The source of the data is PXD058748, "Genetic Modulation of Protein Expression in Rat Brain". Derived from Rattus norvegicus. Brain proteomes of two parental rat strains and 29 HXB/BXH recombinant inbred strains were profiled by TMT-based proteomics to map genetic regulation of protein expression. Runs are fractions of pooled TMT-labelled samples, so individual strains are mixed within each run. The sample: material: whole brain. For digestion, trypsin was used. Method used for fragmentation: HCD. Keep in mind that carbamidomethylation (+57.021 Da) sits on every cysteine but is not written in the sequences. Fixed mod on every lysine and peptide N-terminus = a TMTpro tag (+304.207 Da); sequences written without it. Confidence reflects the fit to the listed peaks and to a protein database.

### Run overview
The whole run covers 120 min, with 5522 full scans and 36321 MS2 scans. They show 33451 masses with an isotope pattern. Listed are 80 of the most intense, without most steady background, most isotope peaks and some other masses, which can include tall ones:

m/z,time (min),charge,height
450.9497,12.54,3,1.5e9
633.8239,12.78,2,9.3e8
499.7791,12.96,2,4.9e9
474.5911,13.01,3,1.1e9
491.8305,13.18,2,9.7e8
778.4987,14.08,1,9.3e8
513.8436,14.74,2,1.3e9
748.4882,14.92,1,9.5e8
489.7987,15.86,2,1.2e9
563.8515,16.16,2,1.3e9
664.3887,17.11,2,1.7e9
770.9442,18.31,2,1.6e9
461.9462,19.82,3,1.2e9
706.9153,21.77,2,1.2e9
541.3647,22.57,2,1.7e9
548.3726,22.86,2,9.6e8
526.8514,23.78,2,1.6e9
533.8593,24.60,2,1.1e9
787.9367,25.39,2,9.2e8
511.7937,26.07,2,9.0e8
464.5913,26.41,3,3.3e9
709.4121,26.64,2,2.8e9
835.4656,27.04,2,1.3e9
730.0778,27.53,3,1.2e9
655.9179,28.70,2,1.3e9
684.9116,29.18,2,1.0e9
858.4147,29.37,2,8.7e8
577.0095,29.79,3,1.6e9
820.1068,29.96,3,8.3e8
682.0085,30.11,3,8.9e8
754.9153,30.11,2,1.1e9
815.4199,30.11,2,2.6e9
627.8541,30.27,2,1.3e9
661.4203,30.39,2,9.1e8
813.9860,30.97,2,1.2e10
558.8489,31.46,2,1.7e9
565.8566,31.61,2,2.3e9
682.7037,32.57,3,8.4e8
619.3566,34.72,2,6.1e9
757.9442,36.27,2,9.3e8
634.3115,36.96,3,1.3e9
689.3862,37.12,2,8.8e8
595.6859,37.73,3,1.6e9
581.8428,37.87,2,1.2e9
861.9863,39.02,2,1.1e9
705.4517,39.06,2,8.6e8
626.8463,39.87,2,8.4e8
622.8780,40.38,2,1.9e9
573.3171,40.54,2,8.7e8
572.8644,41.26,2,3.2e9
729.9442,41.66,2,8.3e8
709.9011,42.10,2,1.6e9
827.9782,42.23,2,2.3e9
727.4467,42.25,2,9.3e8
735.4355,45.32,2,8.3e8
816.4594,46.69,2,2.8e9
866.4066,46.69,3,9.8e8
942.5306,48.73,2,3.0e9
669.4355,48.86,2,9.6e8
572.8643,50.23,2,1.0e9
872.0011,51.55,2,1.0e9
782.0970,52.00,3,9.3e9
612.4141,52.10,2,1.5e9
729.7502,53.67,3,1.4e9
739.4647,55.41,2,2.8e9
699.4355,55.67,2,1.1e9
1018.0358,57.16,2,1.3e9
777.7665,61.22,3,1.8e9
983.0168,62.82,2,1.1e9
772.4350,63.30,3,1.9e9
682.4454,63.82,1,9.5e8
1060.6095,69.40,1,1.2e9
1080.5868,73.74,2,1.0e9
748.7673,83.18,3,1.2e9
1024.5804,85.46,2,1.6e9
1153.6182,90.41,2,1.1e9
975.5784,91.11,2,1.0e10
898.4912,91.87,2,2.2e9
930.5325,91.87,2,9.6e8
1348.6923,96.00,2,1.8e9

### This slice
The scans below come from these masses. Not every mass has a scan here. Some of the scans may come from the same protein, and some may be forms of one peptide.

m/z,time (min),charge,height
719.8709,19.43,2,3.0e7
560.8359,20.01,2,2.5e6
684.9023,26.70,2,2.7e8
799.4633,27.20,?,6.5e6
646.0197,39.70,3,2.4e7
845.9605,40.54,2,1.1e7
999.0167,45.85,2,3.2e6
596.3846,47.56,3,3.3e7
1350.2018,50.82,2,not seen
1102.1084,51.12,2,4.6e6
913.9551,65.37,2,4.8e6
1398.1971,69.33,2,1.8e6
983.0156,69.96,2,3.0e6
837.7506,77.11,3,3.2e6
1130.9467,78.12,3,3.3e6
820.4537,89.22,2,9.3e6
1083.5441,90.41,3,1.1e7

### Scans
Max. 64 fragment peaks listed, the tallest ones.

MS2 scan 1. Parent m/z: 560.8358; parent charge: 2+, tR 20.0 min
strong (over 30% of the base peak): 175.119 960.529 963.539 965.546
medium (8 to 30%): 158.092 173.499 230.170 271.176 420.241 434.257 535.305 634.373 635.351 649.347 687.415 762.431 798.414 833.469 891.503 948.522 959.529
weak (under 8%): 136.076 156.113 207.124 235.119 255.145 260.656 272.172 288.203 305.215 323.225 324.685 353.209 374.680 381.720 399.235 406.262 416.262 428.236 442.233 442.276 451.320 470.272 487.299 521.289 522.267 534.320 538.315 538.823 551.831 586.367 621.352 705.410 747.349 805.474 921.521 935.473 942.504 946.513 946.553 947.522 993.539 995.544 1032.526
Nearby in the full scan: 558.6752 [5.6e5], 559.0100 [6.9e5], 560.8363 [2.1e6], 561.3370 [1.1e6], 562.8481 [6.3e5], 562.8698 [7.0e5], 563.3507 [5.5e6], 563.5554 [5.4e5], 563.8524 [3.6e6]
Ion assignments: y(1) +R (175.119), y(2) +L (288.203), y(4) +GA (416.262), y(5) +A (487.299), y(6) +V (586.367), y(7) +T (687.415), b(1) +E (434.257), b(2) +T (535.305), b(3) +V (634.373), b(4) +A (705.410), b(5) +G (762.431), b(6) +A (833.469), b(7) +L (946.553), y(1)-NH3 (158.092), y(2)-NH3 (271.176), y(4)-NH3 (399.235), y(5)-NH3 (470.272), a(1) (406.262), a(6) (805.474), precursor-H2O++ (551.831), intact tag (305.215)
Match: ETVAGALR, confident
Protein: CD2 antigen cytoplasmic tail-binding protein 2 (Cd2bp2, F7FJA7)

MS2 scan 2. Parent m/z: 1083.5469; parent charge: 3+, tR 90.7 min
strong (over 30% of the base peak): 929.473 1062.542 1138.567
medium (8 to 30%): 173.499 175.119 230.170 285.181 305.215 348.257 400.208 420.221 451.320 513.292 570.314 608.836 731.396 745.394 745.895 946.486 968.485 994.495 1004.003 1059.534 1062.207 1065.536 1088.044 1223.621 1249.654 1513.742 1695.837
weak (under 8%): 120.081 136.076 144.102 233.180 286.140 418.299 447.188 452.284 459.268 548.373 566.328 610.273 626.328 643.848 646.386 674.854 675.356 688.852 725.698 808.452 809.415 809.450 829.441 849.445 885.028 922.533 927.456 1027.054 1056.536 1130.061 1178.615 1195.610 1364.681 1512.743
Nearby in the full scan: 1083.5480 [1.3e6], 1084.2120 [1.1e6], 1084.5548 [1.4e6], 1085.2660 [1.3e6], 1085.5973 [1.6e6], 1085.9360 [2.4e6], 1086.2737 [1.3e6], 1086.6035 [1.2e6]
Ion assignments: y(1) +R (175.119), y(4) +ASS (420.221), y(7) +FIE (809.415), y(9) +GQ (994.495), y(10) +A (1065.536), y(11) +L (1178.615), y(12) +A (1249.654), y(13) +D (1364.681), y(16) +PAY (1695.837), b(4) (646.386), b(5) +Y (809.450), b(6) +L (922.533), precursor-CH4SO+++ (1062.207), immonium F (120.081), immonium Y (136.076), intact tag (305.215)
Match: GQGVYLGM[Oxidation]PGCLPAYDALAGQFIEASSR, probable
Protein: Endoplasmic reticulum resident protein 29 (Erp29, P52555)

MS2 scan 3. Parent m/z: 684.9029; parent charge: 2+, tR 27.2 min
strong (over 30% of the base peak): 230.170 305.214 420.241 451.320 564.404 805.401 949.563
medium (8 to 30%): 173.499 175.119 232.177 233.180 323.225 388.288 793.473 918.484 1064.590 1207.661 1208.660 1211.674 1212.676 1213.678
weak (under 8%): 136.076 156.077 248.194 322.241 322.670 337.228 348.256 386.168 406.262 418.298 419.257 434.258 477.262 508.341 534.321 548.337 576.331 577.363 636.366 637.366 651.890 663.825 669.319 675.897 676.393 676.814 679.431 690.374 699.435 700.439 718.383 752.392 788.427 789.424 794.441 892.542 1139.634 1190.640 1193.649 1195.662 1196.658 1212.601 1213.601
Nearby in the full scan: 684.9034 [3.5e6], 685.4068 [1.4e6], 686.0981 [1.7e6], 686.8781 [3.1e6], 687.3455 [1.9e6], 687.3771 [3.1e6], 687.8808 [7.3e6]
Ion assignments: y(1) +K (451.320), y(2) +I (564.404), y(3) +D (679.431), y(4) +N (793.473), y(5) +V (892.542), y(6) +G (949.563), b(1) +D (420.241), b(2) +G (477.262), b(3) +V (576.331), b(4) +N (690.374), b(5) +D (805.401), b(6) +I (918.484), a(3) (548.337), precursor-H2O++ (675.897), precursor-NH3++ (676.393), internal-GVND (386.168), intact tag (305.214)
Match: DGVNDIK, confident
Protein: cAMP-dependent protein kinase catalytic subunit alpha (Prkaca, P27791) (or a close relative)

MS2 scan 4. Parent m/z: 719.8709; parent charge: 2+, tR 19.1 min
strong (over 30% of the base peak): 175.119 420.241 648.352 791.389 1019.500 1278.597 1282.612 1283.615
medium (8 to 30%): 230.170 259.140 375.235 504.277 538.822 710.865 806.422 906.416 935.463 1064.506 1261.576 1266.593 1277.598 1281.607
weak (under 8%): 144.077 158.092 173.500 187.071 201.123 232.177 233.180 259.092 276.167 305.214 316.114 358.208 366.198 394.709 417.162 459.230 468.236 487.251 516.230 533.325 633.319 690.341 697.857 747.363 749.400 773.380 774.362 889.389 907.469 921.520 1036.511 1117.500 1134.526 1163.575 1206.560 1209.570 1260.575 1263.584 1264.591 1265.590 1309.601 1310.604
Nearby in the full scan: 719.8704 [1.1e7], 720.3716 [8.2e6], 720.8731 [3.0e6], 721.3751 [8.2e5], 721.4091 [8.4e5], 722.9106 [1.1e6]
Ion assignments: y(1) +R (175.119), y(2) +T (276.167), y(3) +V (375.235), y(4) +E (504.277), y(5) +E (633.319), y(6) +G (690.341), y(7) +T (791.389), y(8) +D (906.416), y(9) +L (1019.500), b(1) +D (420.241), b(2) +L (533.325), b(3) +D (648.352), b(4) +T (749.400), b(5) +G (806.422), b(6) +E (935.463), b(7) +E (1064.506), b(8) +V (1163.575), y(1)-NH3 (158.092), y(2)-NH3 (259.140), y(3)-NH3 (358.208), y(4)-NH3 (487.251), y(7)-H2O (773.380), y(7)-NH3 (774.362), y(8)-NH3 (889.389), a(6) (907.469), a(7) (1036.511), precursor-H2O++ (710.865), internal-GE (187.071), internal-VT (201.123), internal-EE (259.092), internal-GEE (316.114), internal-TGEE (417.162), intact tag (305.214)
Match: DLDTGEEVTR, confident
Protein: Tubulin tyrosine ligase like 12 (Ttll12, D4A1Q9)

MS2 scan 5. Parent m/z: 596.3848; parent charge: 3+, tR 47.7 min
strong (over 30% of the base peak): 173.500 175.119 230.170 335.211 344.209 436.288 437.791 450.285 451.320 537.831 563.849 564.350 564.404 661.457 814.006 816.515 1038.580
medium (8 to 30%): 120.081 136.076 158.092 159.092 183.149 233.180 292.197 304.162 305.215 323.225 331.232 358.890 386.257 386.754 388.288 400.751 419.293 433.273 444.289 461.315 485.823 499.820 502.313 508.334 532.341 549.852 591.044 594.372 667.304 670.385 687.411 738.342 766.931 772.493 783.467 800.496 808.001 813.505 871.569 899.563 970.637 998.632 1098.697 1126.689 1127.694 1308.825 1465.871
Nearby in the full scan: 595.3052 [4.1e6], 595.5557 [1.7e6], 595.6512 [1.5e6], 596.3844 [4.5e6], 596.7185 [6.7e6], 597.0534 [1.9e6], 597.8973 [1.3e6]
Ion assignments: y(1) +K (451.320), y(2) +L (564.404), y(3) +P (661.457), y(3)++ (331.232), b(1) +R (461.315), b(3) +PE (687.411), b(3)++ (344.209), b(4) +I (800.496), b(4)++ (400.751), b(5) +V (899.563), b(5)++ (450.285), b(6) +V (998.632), b(6)++ (499.820), b(7) +Q (1126.689), b(7)++ (563.849), y(4)-NH3 (772.493), y(9)-H2O (1308.825), b(3)-NH3 (670.385), b(4)-NH3 (783.467), a(5) (871.569), a(6) (970.637), a(7) (1098.697), intact tag (305.215), b(7)++ M+1 (564.350), b(7) M+1 (1127.694)
Match: RPEIVVQPLK, confident
Protein: MAGUK p55 subfamily member 7 (Mpp7, Q5U2Y3)

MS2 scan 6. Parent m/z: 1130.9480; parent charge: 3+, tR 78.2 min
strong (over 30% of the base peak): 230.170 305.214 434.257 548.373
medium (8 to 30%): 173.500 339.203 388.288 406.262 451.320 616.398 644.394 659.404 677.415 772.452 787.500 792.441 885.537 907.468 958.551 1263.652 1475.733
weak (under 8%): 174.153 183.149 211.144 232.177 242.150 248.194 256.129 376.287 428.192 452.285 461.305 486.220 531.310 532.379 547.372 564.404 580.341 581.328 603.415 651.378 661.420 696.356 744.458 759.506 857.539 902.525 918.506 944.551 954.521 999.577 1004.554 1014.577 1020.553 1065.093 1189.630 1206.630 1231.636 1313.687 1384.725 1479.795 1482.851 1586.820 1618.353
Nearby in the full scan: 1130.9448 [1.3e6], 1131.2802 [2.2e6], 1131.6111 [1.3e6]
Ion assignments: y(1) +K (451.320), y(2) +P (548.373), y(3) +E (677.415), y(4) +D (792.441), y(5) +D (907.468), y(6) +L (1020.553), y(7) +W (1206.630), y(8) +G (1263.652), y(10) +PD (1475.733), y(11)++ +K (954.521), b(1) +E (434.257), b(2) +P (531.310), b(3) +I (644.394), b(4) +Q (772.452), b(5) +I (885.537), b(6) +E (1014.577), b(9) +DPS (1313.687), b(10) +A (1384.725), b(12)++ +VK (958.551), y(3)-H2O (659.404), a(1) (406.262), a(3) (616.398), a(4) (744.458), a(5) (857.539), internal-PI-CO (183.149), internal-PI (211.144), internal-IQ (242.150), internal-PSA (256.129), internal-PIQ (339.203), internal-PIQI (452.285), internal-QIED (486.220), internal-VK (532.379), internal-PIQIE (581.328), internal-AVK (603.415), internal-PIQIED (696.356), internal-PSAVK (787.500), intact tag (305.214)
Match: EPIQIEDPSAVKPDGWLDDEPK, confident
Protein: Calmegin (Clgn, D3ZFS2)

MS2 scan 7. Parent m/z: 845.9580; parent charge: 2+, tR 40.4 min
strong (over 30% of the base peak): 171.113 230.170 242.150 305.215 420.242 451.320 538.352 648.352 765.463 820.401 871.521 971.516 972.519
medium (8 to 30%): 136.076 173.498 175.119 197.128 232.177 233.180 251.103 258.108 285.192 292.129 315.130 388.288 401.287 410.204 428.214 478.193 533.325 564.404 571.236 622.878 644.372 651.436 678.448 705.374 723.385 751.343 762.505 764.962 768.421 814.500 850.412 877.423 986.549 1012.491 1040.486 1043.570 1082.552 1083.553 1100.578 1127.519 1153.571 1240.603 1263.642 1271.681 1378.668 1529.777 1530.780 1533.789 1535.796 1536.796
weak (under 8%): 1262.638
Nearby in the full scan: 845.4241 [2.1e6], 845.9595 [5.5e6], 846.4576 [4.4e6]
Ion assignments: y(1) +K (451.320), y(2) +L (564.404), y(3) +N (678.448), y(8) (1271.681), b(1) +D (420.242), b(4) +SED (751.343), b(5) +V (850.412), b(7) +YN (1127.519), b(8) +L (1240.603), immonium Y (136.076), intact tag (305.215)
Match: DSEDVYNLK, confident
Protein: Carboxymethylenebutenolidase homolog (Cmbl, Q7TP52)

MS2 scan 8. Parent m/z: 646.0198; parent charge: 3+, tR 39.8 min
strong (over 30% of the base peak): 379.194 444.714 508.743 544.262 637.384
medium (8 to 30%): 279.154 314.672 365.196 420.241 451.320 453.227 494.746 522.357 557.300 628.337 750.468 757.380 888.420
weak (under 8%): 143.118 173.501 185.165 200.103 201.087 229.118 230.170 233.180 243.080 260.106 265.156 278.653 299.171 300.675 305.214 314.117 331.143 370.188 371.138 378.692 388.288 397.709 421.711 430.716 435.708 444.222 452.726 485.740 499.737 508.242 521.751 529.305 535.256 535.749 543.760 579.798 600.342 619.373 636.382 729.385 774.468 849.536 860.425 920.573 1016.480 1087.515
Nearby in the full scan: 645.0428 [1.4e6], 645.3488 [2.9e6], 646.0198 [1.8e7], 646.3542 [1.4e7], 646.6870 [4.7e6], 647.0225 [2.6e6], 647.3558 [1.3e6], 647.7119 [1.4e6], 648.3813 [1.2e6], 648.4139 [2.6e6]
Ion assignments: y(1) +K (451.320), y(2) +A (522.357), y(3) +D (637.384), y(4) +I (750.468), y(5) +V (849.536), y(6) +A (920.573), b(1) +D (420.241), b(2) +H (557.300), b(2)++ (279.154), b(3) +A (628.337), b(3)++ (314.672), b(4) +E (757.380), b(4)++ (379.194), b(5) +M (888.420), b(5)++ (444.714), b(6) +Q (1016.480), b(6)++ (508.743), b(7) +A (1087.515), b(7)++ (544.262), y(3)-H2O (619.373), b(4)-H2O++ (370.188), b(5)-H2O++ (435.708), b(6)-H2O++ (499.737), b(7)-H2O++ (535.256), b(7)-NH3++ (535.749), a(2) (529.305), a(3) (600.342), a(4) (729.385), a(5) (860.425), internal-QA (200.103), internal-AE (201.087), internal-ID (229.118), internal-MQ (260.106), internal-QAV (299.171), internal-MQA (331.143), intact tag (305.214)
Match: DHAEMQAVIDAK, confident
Protein: RAS protein activator like 2 (Rasal2, A0A8I6ABU3)

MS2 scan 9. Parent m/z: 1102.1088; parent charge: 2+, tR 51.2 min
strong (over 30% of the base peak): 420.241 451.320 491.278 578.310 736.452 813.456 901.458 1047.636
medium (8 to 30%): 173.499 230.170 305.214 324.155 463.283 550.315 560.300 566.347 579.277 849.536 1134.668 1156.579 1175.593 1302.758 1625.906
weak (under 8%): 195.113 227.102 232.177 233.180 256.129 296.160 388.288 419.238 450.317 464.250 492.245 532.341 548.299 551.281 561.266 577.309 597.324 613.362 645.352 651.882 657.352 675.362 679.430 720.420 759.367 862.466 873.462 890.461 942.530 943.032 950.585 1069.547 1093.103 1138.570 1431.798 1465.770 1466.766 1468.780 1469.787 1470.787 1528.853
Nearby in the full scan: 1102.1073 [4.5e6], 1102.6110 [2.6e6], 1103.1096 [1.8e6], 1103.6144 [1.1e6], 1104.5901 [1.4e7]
Ion assignments: y(1) +K (451.320), y(2) +D (566.347), y(3) +L (679.430), y(4) +G (736.452), y(5) +I (849.536), y(6) +T (950.585), y(7) +P (1047.636), y(8) +S (1134.668), y(10) +PA (1302.758), y(10)++ (651.882), y(11) +E (1431.798), y(12) +P (1528.853), y(13) +P (1625.906), y(13)++ (813.456), b(1) +D (420.241), b(2) +A (491.278), b(3) +S (578.310), b(4) +P (675.362), b(6) +PE (901.458), b(8) +PA (1069.547), b(9) +S (1156.579), b(3)-H2O (560.300), b(4)-H2O (657.352), b(9)-H2O (1138.570), a(2) (463.283), a(3) (550.315), a(6) (873.462), precursor-H2O++ (1093.103), internal-PP (195.113), internal-PE (227.102), internal-ASP (256.129), internal-PPE (324.155), internal-PPEPA (492.245), internal-PPEPAS (579.277), internal-PTIGLD (597.324), intact tag (305.214)
Match: DASPPEPASPTIGLDK, confident
Protein: Sterile alpha motif domain-containing protein 14 (Samd14, Q5BJU3)

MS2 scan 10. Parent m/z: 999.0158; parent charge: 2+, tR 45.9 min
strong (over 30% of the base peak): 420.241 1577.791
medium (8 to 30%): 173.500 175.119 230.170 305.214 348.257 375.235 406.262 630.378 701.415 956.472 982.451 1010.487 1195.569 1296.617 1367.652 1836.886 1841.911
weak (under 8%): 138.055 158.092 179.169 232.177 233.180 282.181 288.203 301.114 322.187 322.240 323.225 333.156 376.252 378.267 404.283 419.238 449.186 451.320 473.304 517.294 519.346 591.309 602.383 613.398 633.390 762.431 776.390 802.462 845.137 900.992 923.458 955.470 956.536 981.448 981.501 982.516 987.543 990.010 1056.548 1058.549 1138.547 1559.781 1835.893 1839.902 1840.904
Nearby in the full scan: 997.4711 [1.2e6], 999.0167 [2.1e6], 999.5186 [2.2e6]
Ion assignments: y(1) +R (175.119), y(2) +I (288.203), y(3) +S (375.235), y(5) +SE (591.309), y(7) +GQ (776.390), y(8) +F (923.458), y(9) +S (1010.487), y(10) +Q (1138.547), y(11) +G (1195.569), y(12) +T (1296.617), y(13) +A (1367.652), y(15) +PL (1577.791), b(1) +D (420.241), b(2) +P (517.294), b(3) +L (630.378), b(4) +A (701.415), b(5) +T (802.462), b(7) +GQ (987.543), y(1)-NH3 (158.092), y(15)-H2O (1559.781), a(3) (602.383), precursor-H2O++ (990.010), internal-PLA (282.181), internal-FGQ (333.156), intact tag (305.214)
Match: DPLATGQSFGQSESIR, confident
Protein: RNA binding motif protein 12B (Rbm12b, D3ZM54)

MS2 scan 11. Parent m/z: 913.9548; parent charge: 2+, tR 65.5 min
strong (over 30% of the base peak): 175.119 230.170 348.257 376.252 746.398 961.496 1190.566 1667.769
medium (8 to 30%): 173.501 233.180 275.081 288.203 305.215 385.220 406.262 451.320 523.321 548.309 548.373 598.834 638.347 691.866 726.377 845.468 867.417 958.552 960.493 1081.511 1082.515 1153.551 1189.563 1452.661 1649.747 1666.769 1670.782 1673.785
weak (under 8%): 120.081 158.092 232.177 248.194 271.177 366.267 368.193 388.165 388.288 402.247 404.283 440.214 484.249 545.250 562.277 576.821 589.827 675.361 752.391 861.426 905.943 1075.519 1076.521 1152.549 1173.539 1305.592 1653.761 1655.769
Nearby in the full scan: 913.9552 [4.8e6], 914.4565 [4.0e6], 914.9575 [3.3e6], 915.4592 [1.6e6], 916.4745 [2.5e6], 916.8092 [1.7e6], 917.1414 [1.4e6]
Ion assignments: y(1) +R (175.119), y(2) +L (288.203), y(3) +N (402.247), y(4) +C (562.277), y(5) +L (675.361), y(6) +A (746.398), y(7) +D (861.426), y(8) +V (960.493), y(9) +D (1075.519), y(10) +N (1189.563), b(1) +A (376.252), b(2) +F (523.321), b(3) +D (638.347), b(4) +N (752.391), b(5) +D (867.417), b(7) +VD (1081.511), b(8) +A (1152.549), y(1)-NH3 (158.092), y(2)-NH3 (271.177), y(3)-NH3 (385.220), y(4)-NH3 (545.250), a(1) (348.257), internal-CN (275.081), internal-LCN (388.165), immonium F (120.081), intact tag (305.215), b(7) M+1 (1082.515), b(8) M+1 (1153.551)
Match: AFDNDVDALCNLR, confident
Protein: Propionyl-CoA carboxylase beta chain, mitochondrial (Pccb, P07633)

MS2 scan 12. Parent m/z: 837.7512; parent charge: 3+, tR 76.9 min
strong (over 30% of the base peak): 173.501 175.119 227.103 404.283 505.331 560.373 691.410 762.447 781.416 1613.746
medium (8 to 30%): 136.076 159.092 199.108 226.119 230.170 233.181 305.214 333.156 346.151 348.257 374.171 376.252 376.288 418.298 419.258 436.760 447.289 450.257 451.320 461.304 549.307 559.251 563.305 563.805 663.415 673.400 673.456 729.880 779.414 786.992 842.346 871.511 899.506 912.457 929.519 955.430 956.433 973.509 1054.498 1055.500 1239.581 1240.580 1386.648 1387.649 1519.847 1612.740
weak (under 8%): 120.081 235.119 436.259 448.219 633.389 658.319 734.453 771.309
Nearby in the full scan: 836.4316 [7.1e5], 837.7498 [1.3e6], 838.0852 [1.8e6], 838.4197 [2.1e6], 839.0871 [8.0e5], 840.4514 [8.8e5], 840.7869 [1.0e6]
Ion assignments: y(1) +R (175.119), y(6) (771.309), y(7) +A (842.346), y(8) +L (955.430), y(9) +V (1054.498), y(11) +GQ (1239.581), y(12) +F (1386.648), y(14) +PE (1612.740), b(1) +V (404.283), b(2) +T (505.331), b(3) +W (691.410), b(4) +A (762.447), b(5) +H (899.506), b(5)++ (450.257), b(7)++ +PE (563.305), b(3)-H2O (673.400), a(1) (376.288), a(3) (663.415), a(4) (734.453), a(5) (871.511), internal-PE-CO (199.108), internal-PE (227.103), internal-HP (235.119), internal-FGQ (333.156), internal-PEF (374.171), internal-PEFGQ (559.251), internal-PEFGQV (658.319), immonium F (120.081), immonium W (159.092), intact tag (305.214), y(8) M+1 (956.433), y(9) M+1 (1055.500)
Match: VTWAHPEFGQVLASCSFDR, confident
Protein: Nucleoporin SEH1 (rCG_46902, A6IXW2)

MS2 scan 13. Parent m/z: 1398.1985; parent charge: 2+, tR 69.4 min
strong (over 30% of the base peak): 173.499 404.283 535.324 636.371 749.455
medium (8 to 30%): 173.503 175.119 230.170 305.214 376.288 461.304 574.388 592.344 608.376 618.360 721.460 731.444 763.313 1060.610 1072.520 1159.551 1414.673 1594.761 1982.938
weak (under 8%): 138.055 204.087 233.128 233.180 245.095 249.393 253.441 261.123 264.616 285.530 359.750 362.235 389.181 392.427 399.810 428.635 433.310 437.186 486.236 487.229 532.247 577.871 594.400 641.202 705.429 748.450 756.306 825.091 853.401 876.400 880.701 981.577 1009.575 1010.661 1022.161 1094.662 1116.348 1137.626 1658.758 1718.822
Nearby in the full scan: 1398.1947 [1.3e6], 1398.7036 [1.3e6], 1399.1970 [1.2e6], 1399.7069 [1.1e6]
Ion assignments: y(1) +R (175.119), y(5) (532.247), y(7) +CA (763.313), y(8) +I (876.400), y(10) +PV (1072.520), y(11) +S (1159.551), y(14) +PAS (1414.673), y(16) +PM[Oxidation] (1658.758), b(1) +V (404.283), b(2) +M (535.324), b(3) +T (636.371), b(4) +I (749.455), b(6) +PY (1009.575), b(7) +Q (1137.626), y(16)-CH4SO (1594.761), y(19)-CH4SO (1982.938), b(3)-H2O (618.360), b(4)-H2O (731.444), a(1) (376.288), a(3) (608.376), a(4) (721.460), a(6) (981.577), internal-PY-CO (233.128), internal-PM[Oxidation] (245.095), internal-PY (261.123), internal-PYQ (389.181), internal-PYQP (486.236), intact tag (305.214)
Match: VMTIPYQPM[Oxidation]PASSPVICAGGQDR, confident
Protein: Poly(rC) binding protein 1 (Pcbp1, A0A8I6AH91)

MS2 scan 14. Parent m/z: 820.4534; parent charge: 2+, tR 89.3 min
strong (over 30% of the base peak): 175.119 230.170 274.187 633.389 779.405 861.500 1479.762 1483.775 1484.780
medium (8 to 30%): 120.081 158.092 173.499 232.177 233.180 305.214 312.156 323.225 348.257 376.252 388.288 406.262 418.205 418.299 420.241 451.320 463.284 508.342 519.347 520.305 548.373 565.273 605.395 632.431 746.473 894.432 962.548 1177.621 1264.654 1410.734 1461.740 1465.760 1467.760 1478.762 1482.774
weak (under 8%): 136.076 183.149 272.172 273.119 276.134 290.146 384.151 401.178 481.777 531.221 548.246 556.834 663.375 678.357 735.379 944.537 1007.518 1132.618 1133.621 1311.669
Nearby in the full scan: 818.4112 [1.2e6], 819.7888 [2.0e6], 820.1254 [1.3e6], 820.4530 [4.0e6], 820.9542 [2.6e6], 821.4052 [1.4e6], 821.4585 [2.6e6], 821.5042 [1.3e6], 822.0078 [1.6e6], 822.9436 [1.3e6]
Ion assignments: y(1) +R (175.119), y(2) +D (290.146), y(3) +Q (418.205), y(4) +F (565.273), y(5) +L (678.357), y(6) +T (779.405), y(7) +D (894.432), y(8) +I (1007.518), y(10) +GI (1177.621), y(11) +S (1264.654), b(1) +A (376.252), b(2) +S (463.284), b(3) +G (520.305), b(4) +I (633.389), b(5) +I (746.473), b(6) +D (861.500), b(7) +T (962.548), y(1)-NH3 (158.092), y(2)-NH3 (273.119), y(3)-NH3 (401.178), y(4)-NH3 (548.246), b(7)-H2O (944.537), a(1) (348.257), a(4) (605.395), internal-FQ (276.134), immonium F (120.081), intact tag (305.214)
Match: ASGIIDTLFQDR, confident
Protein: Clusterin (Clu, P05371)

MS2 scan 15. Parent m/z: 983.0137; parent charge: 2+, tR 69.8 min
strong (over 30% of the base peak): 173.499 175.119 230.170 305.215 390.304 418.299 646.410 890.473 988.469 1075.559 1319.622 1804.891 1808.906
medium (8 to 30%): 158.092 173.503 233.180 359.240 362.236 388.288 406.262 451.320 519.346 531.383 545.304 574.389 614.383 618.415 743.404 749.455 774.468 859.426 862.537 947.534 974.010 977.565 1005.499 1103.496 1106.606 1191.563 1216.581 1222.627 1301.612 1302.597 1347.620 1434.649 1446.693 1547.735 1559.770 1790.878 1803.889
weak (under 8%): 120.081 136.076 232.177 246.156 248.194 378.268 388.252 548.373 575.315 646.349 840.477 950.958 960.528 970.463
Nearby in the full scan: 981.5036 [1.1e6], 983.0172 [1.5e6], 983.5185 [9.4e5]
Ion assignments: y(1) +R (175.119), y(2) +A (246.156), y(3) +L (359.240), y(5) +SE (575.315), y(6) +A (646.349), y(7) +P (743.404), y(8) +F (890.473), y(9) +D (1005.499), y(11) +GE (1191.563), y(12) +Q (1319.622), y(13) +D (1434.649), y(14) +L (1547.735), b(1) +I (418.299), b(2) +L (531.383), b(3) +D (646.410), b(4) +Q (774.468), b(6) +GE (960.528), b(7) +D (1075.559), b(8) +F (1222.627), y(1)-NH3 (158.092), y(9)-NH3 (988.469), y(12)-H2O (1301.612), y(12)-NH3 (1302.597), a(1) (390.304), a(3) (618.415), precursor-H2O++ (974.010), immonium F (120.081), intact tag (305.215)
Match: ILDQGEDFPASELAR, confident
Protein: Endoplasmic reticulum resident protein 29 (Erp29, P52555)

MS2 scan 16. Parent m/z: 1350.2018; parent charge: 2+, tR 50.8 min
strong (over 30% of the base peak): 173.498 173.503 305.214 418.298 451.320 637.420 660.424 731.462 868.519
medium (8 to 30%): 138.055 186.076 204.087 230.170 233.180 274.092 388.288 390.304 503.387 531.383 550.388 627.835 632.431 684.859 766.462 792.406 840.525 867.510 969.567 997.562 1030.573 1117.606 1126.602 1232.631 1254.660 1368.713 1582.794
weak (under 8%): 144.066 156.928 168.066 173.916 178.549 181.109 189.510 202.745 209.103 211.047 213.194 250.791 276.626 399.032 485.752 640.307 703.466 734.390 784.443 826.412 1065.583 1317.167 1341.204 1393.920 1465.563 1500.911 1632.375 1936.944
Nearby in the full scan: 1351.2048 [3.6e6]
Ion assignments: y(1) +K (451.320), y(2) +V (550.388), y(3) +S (637.420), y(4) +E (766.462), y(5) +T (867.510), y(6) +Y (1030.573), y(7) +S (1117.606), y(8) +D (1232.631), b(1) +L (418.298), b(2) +L (531.383), b(3) +E (660.424), b(4) +A (731.462), b(5) +H (868.519), b(6) +E (997.562), b(7) +E (1126.602), b(8) +Q (1254.660), b(9) +N (1368.713), b(9)++ (684.859), b(10)++ +V (734.390), b(11) +D (1582.794), b(12)-H2O++ (826.412), a(1) (390.304), a(2) (503.387), a(3) (632.431), a(4) (703.466), a(5) (840.525), a(6) (969.567), precursor-H2O++ (1341.204), internal-AH-CO (181.109), internal-AH (209.103), intact tag (305.214)
Match: LLEAHEEQNVDSYTESVK, confident
Protein: Alpha-soluble NSF attachment protein (Napa, P54921)

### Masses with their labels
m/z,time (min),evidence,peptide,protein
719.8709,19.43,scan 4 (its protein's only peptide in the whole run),DLDTGEEVTR,Ttll12 (rests on one peptide)
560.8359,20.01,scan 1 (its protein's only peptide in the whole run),ETVAGALR,Cd2bp2 (rests on one peptide)
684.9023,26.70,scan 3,DGVNDIK,Prkaca (or a close relative)
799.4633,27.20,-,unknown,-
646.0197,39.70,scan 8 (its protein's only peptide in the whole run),DHAEMQAVIDAK,Rasal2 (rests on one peptide)
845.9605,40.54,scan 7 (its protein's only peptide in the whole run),DSEDVYNLK,Cmbl (rests on one peptide)
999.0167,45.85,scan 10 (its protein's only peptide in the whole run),DPLATGQSFGQSESIR,Rbm12b (rests on one peptide)
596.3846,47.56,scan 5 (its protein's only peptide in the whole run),RPEIVVQPLK,Mpp7 (rests on one peptide)
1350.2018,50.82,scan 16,LLEAHEEQNVDSYTESVK,Napa
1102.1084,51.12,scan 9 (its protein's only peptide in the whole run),DASPPEPASPTIGLDK,Samd14 (rests on one peptide)
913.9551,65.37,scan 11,AFDNDVDALCNLR,Pccb
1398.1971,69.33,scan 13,VMTIPYQPM[Oxidation]PASSPVICAGGQDR,Pcbp1
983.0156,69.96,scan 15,ILDQGEDFPASELAR,Erp29
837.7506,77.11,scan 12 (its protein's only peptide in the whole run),VTWAHPEFGQVLASCSFDR,Nucleoporin SEH1 (A6IXW2) (rests on one peptide)
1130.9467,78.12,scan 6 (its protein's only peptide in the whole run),EPIQIEDPSAVKPDGWLDDEPK,Clgn (rests on one peptide)
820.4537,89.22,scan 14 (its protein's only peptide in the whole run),ASGIIDTLFQDR,Clu (rests on one peptide)
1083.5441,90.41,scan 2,GQGVYLGM[Oxidation]PGCLPAYDALAGQFIEASSR,Erp29

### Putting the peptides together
- Scans 2 and 15: 2 peptides of Endoplasmic reticulum resident protein 29 (Erp29, P52555). These scans cover residues 147-174 and 209-223 of its 260 residues.